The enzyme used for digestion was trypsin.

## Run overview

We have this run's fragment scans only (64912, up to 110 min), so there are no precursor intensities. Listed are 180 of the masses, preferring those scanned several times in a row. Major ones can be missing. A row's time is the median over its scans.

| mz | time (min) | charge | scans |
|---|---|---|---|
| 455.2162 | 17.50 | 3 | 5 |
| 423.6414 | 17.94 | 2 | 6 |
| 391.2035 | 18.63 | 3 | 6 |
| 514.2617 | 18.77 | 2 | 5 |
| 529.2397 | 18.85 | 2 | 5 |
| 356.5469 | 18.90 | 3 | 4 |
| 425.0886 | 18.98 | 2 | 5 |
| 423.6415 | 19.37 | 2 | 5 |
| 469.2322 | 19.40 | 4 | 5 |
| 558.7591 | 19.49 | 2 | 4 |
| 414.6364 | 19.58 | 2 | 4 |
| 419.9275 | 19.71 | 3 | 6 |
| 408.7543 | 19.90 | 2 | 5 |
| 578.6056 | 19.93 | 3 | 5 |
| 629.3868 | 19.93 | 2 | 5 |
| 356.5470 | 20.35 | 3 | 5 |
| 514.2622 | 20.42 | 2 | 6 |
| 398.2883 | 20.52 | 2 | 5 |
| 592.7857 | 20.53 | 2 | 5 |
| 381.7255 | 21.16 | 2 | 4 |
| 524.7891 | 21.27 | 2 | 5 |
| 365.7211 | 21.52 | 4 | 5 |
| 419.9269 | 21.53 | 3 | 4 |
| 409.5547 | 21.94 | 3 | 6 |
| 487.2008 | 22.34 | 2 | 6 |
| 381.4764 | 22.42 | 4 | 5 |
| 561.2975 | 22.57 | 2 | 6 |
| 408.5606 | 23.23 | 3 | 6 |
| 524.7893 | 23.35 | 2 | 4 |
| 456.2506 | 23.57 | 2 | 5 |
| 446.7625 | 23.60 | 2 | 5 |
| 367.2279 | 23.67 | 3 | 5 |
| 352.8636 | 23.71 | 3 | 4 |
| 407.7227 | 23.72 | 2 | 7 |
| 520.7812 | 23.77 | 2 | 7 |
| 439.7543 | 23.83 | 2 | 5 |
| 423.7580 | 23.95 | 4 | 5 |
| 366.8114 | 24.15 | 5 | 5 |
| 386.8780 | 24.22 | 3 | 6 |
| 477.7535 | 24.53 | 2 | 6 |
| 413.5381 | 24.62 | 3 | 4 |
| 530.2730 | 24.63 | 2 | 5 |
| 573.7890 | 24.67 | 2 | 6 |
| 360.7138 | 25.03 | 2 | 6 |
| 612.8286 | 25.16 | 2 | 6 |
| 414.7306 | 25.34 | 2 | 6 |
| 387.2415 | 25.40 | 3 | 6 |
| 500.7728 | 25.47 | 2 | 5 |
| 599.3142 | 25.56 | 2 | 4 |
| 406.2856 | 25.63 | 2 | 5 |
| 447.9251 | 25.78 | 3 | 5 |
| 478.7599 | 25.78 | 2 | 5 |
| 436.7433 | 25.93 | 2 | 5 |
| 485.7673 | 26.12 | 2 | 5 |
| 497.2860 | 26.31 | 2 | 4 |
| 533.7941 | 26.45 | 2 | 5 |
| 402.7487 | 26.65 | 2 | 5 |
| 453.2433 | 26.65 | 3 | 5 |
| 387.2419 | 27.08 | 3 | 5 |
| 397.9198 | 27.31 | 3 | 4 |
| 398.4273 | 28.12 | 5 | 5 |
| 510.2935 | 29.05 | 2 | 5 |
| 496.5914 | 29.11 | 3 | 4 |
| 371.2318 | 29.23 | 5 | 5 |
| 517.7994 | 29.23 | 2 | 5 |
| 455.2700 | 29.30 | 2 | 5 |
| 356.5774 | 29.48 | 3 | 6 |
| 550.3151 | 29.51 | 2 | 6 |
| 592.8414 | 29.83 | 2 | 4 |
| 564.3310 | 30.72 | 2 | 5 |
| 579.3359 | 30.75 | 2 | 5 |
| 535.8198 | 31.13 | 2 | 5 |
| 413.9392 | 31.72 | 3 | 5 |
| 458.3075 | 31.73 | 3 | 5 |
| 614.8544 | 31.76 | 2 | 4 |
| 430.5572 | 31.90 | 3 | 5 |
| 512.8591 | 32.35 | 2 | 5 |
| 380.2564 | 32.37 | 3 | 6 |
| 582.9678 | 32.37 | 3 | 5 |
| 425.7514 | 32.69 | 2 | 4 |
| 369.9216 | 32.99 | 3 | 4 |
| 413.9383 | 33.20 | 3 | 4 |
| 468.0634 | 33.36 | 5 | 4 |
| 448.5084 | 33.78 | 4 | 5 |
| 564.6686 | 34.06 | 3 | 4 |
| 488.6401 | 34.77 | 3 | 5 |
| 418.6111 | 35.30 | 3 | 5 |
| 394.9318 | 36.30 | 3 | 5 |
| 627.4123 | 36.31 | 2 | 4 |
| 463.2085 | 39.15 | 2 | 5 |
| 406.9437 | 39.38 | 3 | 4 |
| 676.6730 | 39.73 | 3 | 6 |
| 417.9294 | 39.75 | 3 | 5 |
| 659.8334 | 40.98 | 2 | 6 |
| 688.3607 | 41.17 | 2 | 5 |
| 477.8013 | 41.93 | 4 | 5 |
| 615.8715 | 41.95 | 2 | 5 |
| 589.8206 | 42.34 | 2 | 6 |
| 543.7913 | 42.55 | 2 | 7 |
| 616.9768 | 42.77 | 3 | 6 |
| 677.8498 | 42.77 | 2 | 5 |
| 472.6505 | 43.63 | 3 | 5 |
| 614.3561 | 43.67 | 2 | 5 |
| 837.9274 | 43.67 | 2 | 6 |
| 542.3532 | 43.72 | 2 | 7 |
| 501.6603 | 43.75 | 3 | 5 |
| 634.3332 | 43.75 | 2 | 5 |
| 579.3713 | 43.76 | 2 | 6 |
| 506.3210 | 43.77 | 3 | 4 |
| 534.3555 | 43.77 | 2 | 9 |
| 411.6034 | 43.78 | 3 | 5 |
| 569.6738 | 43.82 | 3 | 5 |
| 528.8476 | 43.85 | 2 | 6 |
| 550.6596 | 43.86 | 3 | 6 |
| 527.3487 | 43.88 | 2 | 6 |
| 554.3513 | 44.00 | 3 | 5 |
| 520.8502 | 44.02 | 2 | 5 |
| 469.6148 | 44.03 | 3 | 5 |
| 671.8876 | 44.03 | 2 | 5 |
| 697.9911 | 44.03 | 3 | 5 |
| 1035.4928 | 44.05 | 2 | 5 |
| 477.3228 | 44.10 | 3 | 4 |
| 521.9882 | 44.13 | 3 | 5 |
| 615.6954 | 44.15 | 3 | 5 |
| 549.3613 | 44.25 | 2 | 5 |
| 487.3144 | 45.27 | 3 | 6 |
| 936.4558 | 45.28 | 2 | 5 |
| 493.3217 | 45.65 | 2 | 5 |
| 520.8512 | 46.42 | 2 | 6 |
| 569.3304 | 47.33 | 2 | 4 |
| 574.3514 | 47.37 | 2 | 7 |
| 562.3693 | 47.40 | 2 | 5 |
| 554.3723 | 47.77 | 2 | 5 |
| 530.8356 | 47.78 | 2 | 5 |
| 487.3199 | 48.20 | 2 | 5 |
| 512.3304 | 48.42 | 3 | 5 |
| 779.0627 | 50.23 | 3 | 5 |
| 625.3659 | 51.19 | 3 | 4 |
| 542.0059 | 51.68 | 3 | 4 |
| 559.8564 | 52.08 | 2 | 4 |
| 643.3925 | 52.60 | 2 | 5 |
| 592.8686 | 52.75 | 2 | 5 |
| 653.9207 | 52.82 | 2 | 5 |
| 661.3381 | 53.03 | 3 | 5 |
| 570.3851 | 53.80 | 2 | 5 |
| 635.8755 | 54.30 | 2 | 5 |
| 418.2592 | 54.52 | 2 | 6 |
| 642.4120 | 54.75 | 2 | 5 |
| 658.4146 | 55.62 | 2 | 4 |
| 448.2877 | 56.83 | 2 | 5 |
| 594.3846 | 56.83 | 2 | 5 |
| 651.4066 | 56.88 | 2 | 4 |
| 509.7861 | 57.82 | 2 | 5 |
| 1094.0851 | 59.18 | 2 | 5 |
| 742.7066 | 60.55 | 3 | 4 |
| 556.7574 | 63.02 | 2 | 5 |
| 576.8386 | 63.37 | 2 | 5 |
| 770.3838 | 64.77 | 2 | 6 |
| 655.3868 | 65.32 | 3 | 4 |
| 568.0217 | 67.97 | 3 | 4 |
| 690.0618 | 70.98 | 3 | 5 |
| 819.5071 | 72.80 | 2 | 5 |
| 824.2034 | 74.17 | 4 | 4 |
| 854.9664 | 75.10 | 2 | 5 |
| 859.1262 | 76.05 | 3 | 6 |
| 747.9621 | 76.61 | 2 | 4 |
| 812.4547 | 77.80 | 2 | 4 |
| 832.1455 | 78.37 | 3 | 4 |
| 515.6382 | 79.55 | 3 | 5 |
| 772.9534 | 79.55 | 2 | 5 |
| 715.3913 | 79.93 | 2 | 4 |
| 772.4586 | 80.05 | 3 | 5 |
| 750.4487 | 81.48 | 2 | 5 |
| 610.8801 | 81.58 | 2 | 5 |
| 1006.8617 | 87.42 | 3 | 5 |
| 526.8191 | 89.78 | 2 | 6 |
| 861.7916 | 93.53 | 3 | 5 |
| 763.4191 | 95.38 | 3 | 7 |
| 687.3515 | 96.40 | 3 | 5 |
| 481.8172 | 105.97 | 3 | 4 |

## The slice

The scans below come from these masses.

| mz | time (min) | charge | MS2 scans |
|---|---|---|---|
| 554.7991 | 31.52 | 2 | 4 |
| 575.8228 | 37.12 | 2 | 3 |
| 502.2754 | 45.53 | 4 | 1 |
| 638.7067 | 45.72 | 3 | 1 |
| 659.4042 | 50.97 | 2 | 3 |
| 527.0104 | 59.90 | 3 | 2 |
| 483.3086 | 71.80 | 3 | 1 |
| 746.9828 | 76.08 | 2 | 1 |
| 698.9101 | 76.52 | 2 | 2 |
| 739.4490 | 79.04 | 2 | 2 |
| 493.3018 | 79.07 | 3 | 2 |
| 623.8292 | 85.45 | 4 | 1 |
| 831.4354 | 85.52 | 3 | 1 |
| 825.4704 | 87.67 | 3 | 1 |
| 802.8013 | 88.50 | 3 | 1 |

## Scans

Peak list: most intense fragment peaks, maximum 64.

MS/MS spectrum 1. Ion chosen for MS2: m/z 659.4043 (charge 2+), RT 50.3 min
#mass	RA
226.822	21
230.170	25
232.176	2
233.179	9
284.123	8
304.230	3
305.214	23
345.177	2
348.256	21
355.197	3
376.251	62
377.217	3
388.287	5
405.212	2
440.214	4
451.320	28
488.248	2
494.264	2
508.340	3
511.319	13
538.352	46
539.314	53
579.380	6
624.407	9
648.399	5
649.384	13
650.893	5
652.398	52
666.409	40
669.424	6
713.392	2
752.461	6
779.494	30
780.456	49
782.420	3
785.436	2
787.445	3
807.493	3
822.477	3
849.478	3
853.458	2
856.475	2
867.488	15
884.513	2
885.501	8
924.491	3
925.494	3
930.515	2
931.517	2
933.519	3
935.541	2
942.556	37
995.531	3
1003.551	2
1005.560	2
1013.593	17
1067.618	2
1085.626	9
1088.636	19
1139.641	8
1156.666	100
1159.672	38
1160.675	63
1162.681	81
Possible sequences:
#1 [+304.2071]-AYLSAGK[+304.2071], 55%
Assigned peaks: y1 +K[+304.2071] = 451.32; y2 +G = 508.34; y3 +A = 579.38; y4 +S = 666.41; y5 +L = 779.49; y6 +Y = 942.56; b1 +[+304.2071]-A = 376.25; b2 +Y = 539.31; b3 +L = 652.40; b6 +SAG = 867.49; y4-H2O = 648.40; y4-NH3 = 649.38; b6-H2O = 849.48; a1 = 348.26; a2 = 511.32; a3 = 624.41; parent-NH3^2 = 650.89; whole tag = 305.21

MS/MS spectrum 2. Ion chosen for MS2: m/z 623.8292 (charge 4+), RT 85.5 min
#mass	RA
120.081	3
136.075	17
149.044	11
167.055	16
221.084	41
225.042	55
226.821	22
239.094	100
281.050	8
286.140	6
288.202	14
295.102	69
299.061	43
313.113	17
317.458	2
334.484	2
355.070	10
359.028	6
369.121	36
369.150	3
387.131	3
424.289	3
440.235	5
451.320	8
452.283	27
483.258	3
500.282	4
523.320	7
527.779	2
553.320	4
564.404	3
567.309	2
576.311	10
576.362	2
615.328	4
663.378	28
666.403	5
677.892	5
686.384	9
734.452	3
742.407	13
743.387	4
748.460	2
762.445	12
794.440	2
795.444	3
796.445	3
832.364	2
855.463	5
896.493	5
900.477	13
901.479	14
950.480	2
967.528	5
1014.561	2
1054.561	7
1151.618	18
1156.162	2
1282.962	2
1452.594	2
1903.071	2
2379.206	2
Possible sequences:
#1 [+304.2071]-FPNVYGIDMPSATELIAHGR, 99%
Assigned peaks: y4 = 440.24; y5 +I = 553.32; y6 +L = 666.40; y7 +E = 795.44; y8 +T = 896.49; y9 +A = 967.53; y10 +S = 1054.56; y10^2 = 527.78; y11 +P = 1151.62; y11^2 = 576.31; b1 +[+304.2071]-F = 452.28; b3 +PN = 663.38; b4 +V = 762.45; y11-H2O^2 = 567.31; a1 = 424.29; a4 = 734.45; internal GID = 286.14; immonium F = 120.08; immonium Y = 136.08
Probable second peptide in the scan: [+304.2071]-FAYVDILQNPDIR (3+), giving y2 = 288.20; y4 = 500.28; b2 = 523.32; b3 = 686.38; y7 = 855.46; b5 = 900.48

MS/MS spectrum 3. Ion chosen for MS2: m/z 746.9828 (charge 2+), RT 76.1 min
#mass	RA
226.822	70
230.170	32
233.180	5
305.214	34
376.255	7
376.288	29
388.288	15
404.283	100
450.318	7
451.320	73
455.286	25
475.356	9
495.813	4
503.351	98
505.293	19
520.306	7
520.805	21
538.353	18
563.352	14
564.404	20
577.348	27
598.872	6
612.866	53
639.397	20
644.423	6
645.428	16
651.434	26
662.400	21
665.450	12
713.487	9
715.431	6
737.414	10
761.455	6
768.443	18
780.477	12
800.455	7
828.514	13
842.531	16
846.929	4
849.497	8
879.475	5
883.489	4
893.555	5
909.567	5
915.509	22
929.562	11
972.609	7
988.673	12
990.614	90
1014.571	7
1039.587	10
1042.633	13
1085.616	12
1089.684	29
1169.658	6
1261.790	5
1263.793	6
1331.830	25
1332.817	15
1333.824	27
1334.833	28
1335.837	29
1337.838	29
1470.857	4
Possible sequences:
#1 [+304.2071]-VVPLESLK[+304.2071], 99%
Assigned peaks: y1 +K[+304.2071] = 451.32; y2 +L = 564.40; y3 +S = 651.43; y4 +E = 780.48; y5 +L = 893.56; y6 +P = 990.61; y6^2 = 495.81; y7 +V = 1089.68; b1 +[+304.2071]-V = 404.28; b2 +V = 503.35; b4 +PL = 713.49; b5 +E = 842.53; b6 +S = 929.56; y6-H2O = 972.61; a1 = 376.29; a2 = 475.36; whole tag = 305.21
Probable second peptide in the scan: [+304.2071]-GK[+304.2071]DMIAVFETSK[+304.2071] (3+), giving y2 = 538.35; y3 = 639.40; y4 = 768.44; b3 = 909.57; y5 = 915.51; y7 = 1085.62; b8 = 1470.86

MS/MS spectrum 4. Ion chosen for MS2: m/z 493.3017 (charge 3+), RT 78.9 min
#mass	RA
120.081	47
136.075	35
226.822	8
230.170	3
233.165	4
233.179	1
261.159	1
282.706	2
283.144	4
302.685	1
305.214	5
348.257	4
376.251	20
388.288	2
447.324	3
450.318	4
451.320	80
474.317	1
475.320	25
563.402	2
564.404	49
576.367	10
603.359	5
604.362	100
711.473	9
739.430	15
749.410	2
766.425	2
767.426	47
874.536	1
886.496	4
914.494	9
Possible sequences:
#1 [+304.2071]-AVEYFLK[+304.2071], 99%
Assigned peaks: y1 +K[+304.2071] = 451.32; y2 +L = 564.40; y2^2 = 282.71; y3 +F = 711.47; y4 +Y = 874.54; b1 +[+304.2071]-A = 376.25; b2 +V = 475.32; b3 +E = 604.36; b4 +Y = 767.43; b5 +F = 914.49; b4-H2O = 749.41; a1 = 348.26; a2 = 447.32; a3 = 576.37; a4 = 739.43; a5 = 886.50; internal FL-CO = 233.17; internal FL = 261.16; immonium F = 120.08; immonium Y = 136.08; whole tag = 305.21

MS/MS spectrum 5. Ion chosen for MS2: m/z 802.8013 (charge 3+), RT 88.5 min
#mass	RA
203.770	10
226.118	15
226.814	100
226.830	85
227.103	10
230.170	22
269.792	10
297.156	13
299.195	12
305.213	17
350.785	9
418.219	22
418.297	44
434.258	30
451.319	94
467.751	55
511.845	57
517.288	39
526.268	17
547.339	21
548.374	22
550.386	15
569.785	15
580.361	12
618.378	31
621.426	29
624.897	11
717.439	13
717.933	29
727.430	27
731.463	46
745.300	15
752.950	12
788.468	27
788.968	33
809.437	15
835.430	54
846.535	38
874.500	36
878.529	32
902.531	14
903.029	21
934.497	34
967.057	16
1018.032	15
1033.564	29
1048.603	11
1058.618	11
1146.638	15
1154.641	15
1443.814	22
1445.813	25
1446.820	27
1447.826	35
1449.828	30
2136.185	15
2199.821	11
Possible sequences:
#1 [+304.2071]-LDNGMVVLLVSDPQAVK[+304.2071], 99%
Assigned peaks: y1 +K[+304.2071] = 451.32; y2 +V = 550.39; y3 +A = 621.43; y5 +PQ = 846.54; y7 +SD = 1048.60; b1 +[+304.2071]-L = 418.30; b5 = 835.43; b6 +V = 934.50; b7 +V = 1033.56; b8 +L = 1146.64; b11 +LVS = 1445.81; internal PQA = 297.16; whole tag = 305.21; b11 isotope = 1446.82; b11 2nd isotope = 1447.83
Probable second peptide in the scan: [+304.2071]-ELALFFEK[+304.2071] (2+), giving b2 = 547.34; y2 = 580.36; b3 = 618.38; y3 = 727.43; b4 = 731.46; y4 = 874.50; b5 = 878.53; y6 = 1058.62; b7 = 1154.64

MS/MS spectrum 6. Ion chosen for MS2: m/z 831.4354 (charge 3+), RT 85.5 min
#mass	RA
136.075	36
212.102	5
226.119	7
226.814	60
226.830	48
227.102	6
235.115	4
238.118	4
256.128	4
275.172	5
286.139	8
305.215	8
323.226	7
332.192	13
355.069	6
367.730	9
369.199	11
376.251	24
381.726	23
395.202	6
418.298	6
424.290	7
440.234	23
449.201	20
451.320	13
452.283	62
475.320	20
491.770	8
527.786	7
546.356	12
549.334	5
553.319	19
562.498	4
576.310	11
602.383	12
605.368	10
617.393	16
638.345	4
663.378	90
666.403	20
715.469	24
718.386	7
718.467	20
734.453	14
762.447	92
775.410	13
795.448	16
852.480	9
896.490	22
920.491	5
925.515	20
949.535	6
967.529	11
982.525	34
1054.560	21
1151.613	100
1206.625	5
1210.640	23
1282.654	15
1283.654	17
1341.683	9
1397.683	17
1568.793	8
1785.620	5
The same neutral mass as scan 2, in a different charge state and at about the same time. Recurring here: that scan's y6, y7, y8, y9, y10, y10^2, y11 and y11^2.
Possible sequences:
#1 [+304.2071]-FPNVYGIDMPSATELIAHGR, 99%
Assigned peaks: y3 +HGR = 369.20; y4 +A = 440.23; y5 +I = 553.32; y6 +L = 666.40; y7 +E = 795.45; y8 +T = 896.49; y9 +A = 967.53; y10 +S = 1054.56; y10^2 = 527.79; y11 +P = 1151.61; y11^2 = 576.31; y12 +M = 1282.65; y13 +D = 1397.68; b1 +[+304.2071]-F = 452.28; b2 +P = 549.33; b3 +N = 663.38; b4 +V = 762.45; b5 +Y = 925.52; b6 +G = 982.53; b8 +ID = 1210.64; b9 +M = 1341.68; a1 = 424.29; a4 = 734.45; internal PN = 212.10; internal PSA-H2O = 238.12; internal PSA = 256.13; internal GID = 286.14; internal YGID = 449.20; immonium Y = 136.08; whole tag = 305.22; y12 isotope = 1283.65

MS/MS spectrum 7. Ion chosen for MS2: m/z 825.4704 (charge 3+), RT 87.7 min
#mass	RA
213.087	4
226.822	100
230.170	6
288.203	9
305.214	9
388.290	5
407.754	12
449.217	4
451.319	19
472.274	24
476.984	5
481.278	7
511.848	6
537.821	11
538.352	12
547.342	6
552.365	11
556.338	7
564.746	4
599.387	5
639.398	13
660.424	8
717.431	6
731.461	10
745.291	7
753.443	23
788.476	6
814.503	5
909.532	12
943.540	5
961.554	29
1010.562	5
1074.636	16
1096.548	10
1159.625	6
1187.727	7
Possible sequences:
#1 [+304.2071]-EILATELLQSYGVNTSK[+304.2071], 99%
Assigned peaks: y1 +K[+304.2071] = 451.32; y2 +S = 538.35; y3 +T = 639.40; y4 +N = 753.44; y6 +GV = 909.53; y8 +SY = 1159.63; b2 +[+304.2071]-EI = 547.34; b3 +L = 660.42; b4 +A = 731.46; b6 +TE = 961.55; b7 +L = 1074.64; b8 +L = 1187.73; b5-H2O = 814.50; b6-H2O = 943.54; whole tag = 305.21

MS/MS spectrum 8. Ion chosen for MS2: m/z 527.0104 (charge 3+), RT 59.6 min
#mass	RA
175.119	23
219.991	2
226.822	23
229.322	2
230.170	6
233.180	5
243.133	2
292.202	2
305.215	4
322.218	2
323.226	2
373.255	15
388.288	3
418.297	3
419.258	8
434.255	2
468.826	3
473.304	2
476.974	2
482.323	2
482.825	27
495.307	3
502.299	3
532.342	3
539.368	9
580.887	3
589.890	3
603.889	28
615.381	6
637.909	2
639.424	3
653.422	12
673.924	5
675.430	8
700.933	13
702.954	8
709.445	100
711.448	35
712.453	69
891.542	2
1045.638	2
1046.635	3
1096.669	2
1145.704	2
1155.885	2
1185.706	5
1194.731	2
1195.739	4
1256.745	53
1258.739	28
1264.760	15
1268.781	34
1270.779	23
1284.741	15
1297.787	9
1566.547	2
Possible sequences:
#1 [+304.2071]-NLK[+304.2071]IEVVR, 99%
Assigned peaks: y1 +R = 175.12; y3 +VV = 373.26; y4 +E = 502.30; y5 +I = 615.38; y7^2 +LK[+304.2071] = 580.89; b1 +[+304.2071]-N = 419.26; b2 +L = 532.34; b3^2 +K[+304.2071] = 482.83; b4^2 +I = 539.37; b5^2 +E = 603.89; b6^2 +V = 653.42; b7^2 +V = 702.95; whole tag = 305.22

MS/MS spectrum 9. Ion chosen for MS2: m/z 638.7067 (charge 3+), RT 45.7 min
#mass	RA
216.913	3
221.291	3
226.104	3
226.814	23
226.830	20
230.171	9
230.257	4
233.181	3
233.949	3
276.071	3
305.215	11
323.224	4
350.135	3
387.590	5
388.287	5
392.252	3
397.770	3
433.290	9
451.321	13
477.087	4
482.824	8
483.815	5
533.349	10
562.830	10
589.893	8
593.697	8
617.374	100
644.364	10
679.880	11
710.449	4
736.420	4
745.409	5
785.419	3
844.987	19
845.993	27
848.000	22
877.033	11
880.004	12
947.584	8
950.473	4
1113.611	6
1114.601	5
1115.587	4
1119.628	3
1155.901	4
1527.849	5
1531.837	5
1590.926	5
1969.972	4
Possible sequences:
#1 [+304.2071]-K[+304.2071]GAVTIATNM[+15.9949]AGR, 90%
Assigned peaks: y9 = 950.47; b2^2 +[+304.2071]-K[+304.2071]G = 397.77; b3^2 +A = 433.29; b4^2 +V = 482.82; b5^2 +T = 533.35; b6^2 +I = 589.89; parent-CH4SO^3 = 617.37; whole tag = 305.22

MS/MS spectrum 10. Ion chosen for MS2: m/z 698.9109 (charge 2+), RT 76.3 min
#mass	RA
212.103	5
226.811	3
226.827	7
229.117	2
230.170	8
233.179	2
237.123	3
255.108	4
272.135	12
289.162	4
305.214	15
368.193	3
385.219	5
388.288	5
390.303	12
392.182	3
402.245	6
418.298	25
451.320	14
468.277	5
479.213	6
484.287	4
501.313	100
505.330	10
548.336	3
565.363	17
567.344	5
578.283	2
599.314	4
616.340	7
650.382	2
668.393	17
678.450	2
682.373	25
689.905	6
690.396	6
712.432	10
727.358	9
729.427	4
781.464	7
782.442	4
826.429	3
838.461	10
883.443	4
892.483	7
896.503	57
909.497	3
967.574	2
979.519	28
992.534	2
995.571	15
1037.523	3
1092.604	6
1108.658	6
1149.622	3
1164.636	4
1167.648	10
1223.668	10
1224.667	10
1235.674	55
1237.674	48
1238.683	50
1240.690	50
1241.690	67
Possible sequences:
#1 [+304.2071]-ISYIDVLNR, 99%
Assigned peaks: y2 +NR = 289.16; y3 +L = 402.25; y4 +V = 501.31; y5 +D = 616.34; y6 +I = 729.43; y7 +Y = 892.48; y8 +S = 979.52; b1 +[+304.2071]-I = 418.30; b2 +S = 505.33; b3 +Y = 668.39; b5 +ID = 896.50; b6 +V = 995.57; b7 +L = 1108.66; y2-NH3 = 272.14; y3-NH3 = 385.22; y4-NH3 = 484.29; y5-NH3 = 599.31; b3-H2O = 650.38; a1 = 390.30; a6 = 967.57; parent-H2O^2 = 689.91; parent-NH3^2 = 690.40; internal ID = 229.12; internal YID = 392.18; internal SYID = 479.21; whole tag = 305.21

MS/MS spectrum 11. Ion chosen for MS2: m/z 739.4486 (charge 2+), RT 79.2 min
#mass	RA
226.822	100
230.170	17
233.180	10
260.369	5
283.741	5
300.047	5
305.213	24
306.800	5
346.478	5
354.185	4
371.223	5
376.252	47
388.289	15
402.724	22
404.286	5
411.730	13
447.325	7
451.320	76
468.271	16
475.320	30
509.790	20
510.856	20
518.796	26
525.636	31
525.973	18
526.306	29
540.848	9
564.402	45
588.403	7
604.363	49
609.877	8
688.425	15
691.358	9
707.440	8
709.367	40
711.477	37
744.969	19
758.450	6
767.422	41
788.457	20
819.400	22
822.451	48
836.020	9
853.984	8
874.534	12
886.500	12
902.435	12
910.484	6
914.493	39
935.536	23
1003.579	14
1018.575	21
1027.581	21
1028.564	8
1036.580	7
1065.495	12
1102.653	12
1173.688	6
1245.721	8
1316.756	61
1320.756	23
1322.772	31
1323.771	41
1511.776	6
Same neutral mass as scan 4, in a different charge state and at about the same time. Recurring here: that scan's b2, b3, b4, b5, y1, y2, y3 and y4.
Possible sequences:
#1 [+304.2071]-AVEYFLK[+304.2071], 99%
Assigned peaks: y1 +K[+304.2071] = 451.32; y2 +L = 564.40; y3 +F = 711.48; y4 +Y = 874.53; y5 +E = 1003.58; y6 +V = 1102.65; b1 +[+304.2071]-A = 376.25; b2 +V = 475.32; b3 +E = 604.36; b4 +Y = 767.42; b5 +F = 914.49; b6 +L = 1027.58; a2 = 447.33; a5 = 886.50; whole tag = 305.21

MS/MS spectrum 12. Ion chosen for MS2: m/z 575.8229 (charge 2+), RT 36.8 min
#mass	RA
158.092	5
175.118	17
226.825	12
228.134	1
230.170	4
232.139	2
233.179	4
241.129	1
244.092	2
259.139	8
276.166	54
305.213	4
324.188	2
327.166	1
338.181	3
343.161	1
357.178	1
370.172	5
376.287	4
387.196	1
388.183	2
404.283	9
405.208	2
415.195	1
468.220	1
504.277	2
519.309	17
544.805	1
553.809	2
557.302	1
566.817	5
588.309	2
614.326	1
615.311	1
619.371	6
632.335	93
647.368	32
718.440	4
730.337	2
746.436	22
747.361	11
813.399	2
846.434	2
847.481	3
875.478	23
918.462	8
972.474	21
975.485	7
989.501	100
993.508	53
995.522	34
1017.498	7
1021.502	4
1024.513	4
Possible sequences:
#1 [+304.2071]-VDGAVETR, 99%
Assigned peaks: y1 +R = 175.12; y2 +T = 276.17; y3 +E = 405.21; y4 +V = 504.28; y6 +GA = 632.34; y7 +D = 747.36; b1 +[+304.2071]-V = 404.28; b2 +D = 519.31; b4 +GA = 647.37; b5 +V = 746.44; b6 +E = 875.48; y1-NH3 = 158.09; y2-NH3 = 259.14; y3-H2O = 387.20; y3-NH3 = 388.18; y5-H2O = 557.30; y6-H2O = 614.33; y6-NH3 = 615.31; y7-NH3 = 730.34; a1 = 376.29; a4 = 619.37; a5 = 718.44; a6 = 847.48; parent-H2O^2 = 566.82; internal GAV = 228.13; internal DGA = 244.09; internal DGAV = 343.16; internal GAVE = 357.18; whole tag = 305.21

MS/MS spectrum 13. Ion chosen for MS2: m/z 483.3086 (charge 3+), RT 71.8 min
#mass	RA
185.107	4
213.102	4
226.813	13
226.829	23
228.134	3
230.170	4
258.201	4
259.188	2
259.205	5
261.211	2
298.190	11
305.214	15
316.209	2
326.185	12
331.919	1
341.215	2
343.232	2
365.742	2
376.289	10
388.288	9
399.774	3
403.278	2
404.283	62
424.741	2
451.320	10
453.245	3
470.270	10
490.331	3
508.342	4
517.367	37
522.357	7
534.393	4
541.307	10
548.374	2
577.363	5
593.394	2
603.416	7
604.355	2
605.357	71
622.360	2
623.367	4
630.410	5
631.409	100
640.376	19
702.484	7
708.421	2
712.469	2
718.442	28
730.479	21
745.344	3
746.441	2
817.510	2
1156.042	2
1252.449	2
Possible sequences:
#1 [+304.2071]-VINVIN[-17.0265]GK[+304.2071], 75%
Assigned peaks: y1 +K[+304.2071] = 451.32; y2 +G = 508.34; y3 +N[-17.0265] = 605.36; y4 +I = 718.44; y5 +V = 817.51; b1 +[+304.2071]-V = 404.28; b2 +I = 517.37; b3 +N = 631.41; b4 +V = 730.48; y2-H2O = 490.33; b4-H2O = 712.47; a1 = 376.29; a3 = 603.42; a4 = 702.48; internal IN = 228.13; whole tag = 305.21

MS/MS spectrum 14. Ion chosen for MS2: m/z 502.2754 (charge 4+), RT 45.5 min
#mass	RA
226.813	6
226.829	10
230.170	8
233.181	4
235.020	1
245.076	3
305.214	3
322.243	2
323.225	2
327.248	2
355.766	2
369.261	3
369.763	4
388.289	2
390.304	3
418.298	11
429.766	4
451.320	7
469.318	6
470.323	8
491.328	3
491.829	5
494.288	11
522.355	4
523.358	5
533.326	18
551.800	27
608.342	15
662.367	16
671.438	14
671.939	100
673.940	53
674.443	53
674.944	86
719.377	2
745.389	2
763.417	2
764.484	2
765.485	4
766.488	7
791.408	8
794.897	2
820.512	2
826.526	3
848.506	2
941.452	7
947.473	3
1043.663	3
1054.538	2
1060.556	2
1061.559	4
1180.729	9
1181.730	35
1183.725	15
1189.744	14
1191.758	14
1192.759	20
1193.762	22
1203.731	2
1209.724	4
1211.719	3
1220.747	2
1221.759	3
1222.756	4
Possible sequences:
#1 [+304.2071]-IDEELDENHRK[+304.2071], 99%
Assigned peaks: y1 +K[+304.2071] = 451.32; y4^2 +NHR = 429.77; y5^2 +E = 494.29; y6^2 +D = 551.80; y7^2 +L = 608.34; y10^2 +DEE = 794.90; b1 +[+304.2071]-I = 418.30; b2 +D = 533.33; b3 +E = 662.37; b4 +E = 791.41; a1 = 390.30; a4 = 763.42; whole tag = 305.21

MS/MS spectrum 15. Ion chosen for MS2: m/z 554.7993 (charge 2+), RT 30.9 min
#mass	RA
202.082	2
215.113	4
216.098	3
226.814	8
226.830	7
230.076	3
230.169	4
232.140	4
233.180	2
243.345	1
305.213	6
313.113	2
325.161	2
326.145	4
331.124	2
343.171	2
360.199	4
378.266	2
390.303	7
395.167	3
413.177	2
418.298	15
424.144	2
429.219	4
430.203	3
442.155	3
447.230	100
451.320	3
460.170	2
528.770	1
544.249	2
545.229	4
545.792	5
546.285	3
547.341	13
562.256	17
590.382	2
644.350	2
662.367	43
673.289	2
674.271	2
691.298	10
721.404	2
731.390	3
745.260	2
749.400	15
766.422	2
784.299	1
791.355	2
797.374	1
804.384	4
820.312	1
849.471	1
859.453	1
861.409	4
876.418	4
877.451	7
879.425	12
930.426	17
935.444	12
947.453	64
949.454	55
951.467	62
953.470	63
Possible sequences:
#1 [+304.2071]-IEDSQGR, 99%
Assigned peaks: y2 +GR = 232.14; y3 +Q = 360.20; y4 +S = 447.23; y5 +D = 562.26; y6 +E = 691.30; b1 +[+304.2071]-I = 418.30; b2 +E = 547.34; b3 +D = 662.37; b4 +S = 749.40; b5 +Q = 877.45; y2-NH3 = 215.11; y3-NH3 = 343.17; y4-H2O = 429.22; y4-NH3 = 430.20; y5-H2O = 544.25; y5-NH3 = 545.23; y6-H2O = 673.29; y6-NH3 = 674.27; b3-H2O = 644.35; b4-H2O = 731.39; b5-H2O = 859.45; a1 = 390.30; a4 = 721.40; parent-H2O^2 = 545.79; parent-NH3^2 = 546.29; internal SQ = 216.10; internal DSQ-H2O = 313.11; internal DSQ = 331.12; internal EDSQ = 460.17; whole tag = 305.21

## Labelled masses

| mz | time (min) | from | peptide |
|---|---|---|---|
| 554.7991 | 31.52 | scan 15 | [+304.2071]-IEDSQGR |
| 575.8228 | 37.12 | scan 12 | [+304.2071]-VDGAVETR |
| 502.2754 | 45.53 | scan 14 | [+304.2071]-IDEELDENHRK[+304.2071] |
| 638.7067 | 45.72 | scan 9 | [+304.2071]-K[+304.2071]GAVTIATNM[+15.9949]AGR |
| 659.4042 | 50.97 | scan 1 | [+304.2071]-AYLSAGK[+304.2071] (uncertain) |
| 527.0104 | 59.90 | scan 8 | [+304.2071]-NLK[+304.2071]IEVVR |
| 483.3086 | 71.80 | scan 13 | [+304.2071]-VINVIN[-17.0265]GK[+304.2071] (uncertain) |
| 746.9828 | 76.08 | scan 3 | [+304.2071]-VVPLESLK[+304.2071] |
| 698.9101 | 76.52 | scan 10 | [+304.2071]-ISYIDVLNR |
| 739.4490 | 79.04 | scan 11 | [+304.2071]-AVEYFLK[+304.2071] |
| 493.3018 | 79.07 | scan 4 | [+304.2071]-AVEYFLK[+304.2071] |
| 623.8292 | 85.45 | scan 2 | [+304.2071]-FPNVYGIDMPSATELIAHGR |
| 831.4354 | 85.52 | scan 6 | [+304.2071]-FPNVYGIDMPSATELIAHGR |
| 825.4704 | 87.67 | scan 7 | [+304.2071]-EILATELLQSYGVNTSK[+304.2071] |
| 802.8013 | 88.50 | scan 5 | [+304.2071]-LDNGMVVLLVSDPQAVK[+304.2071] |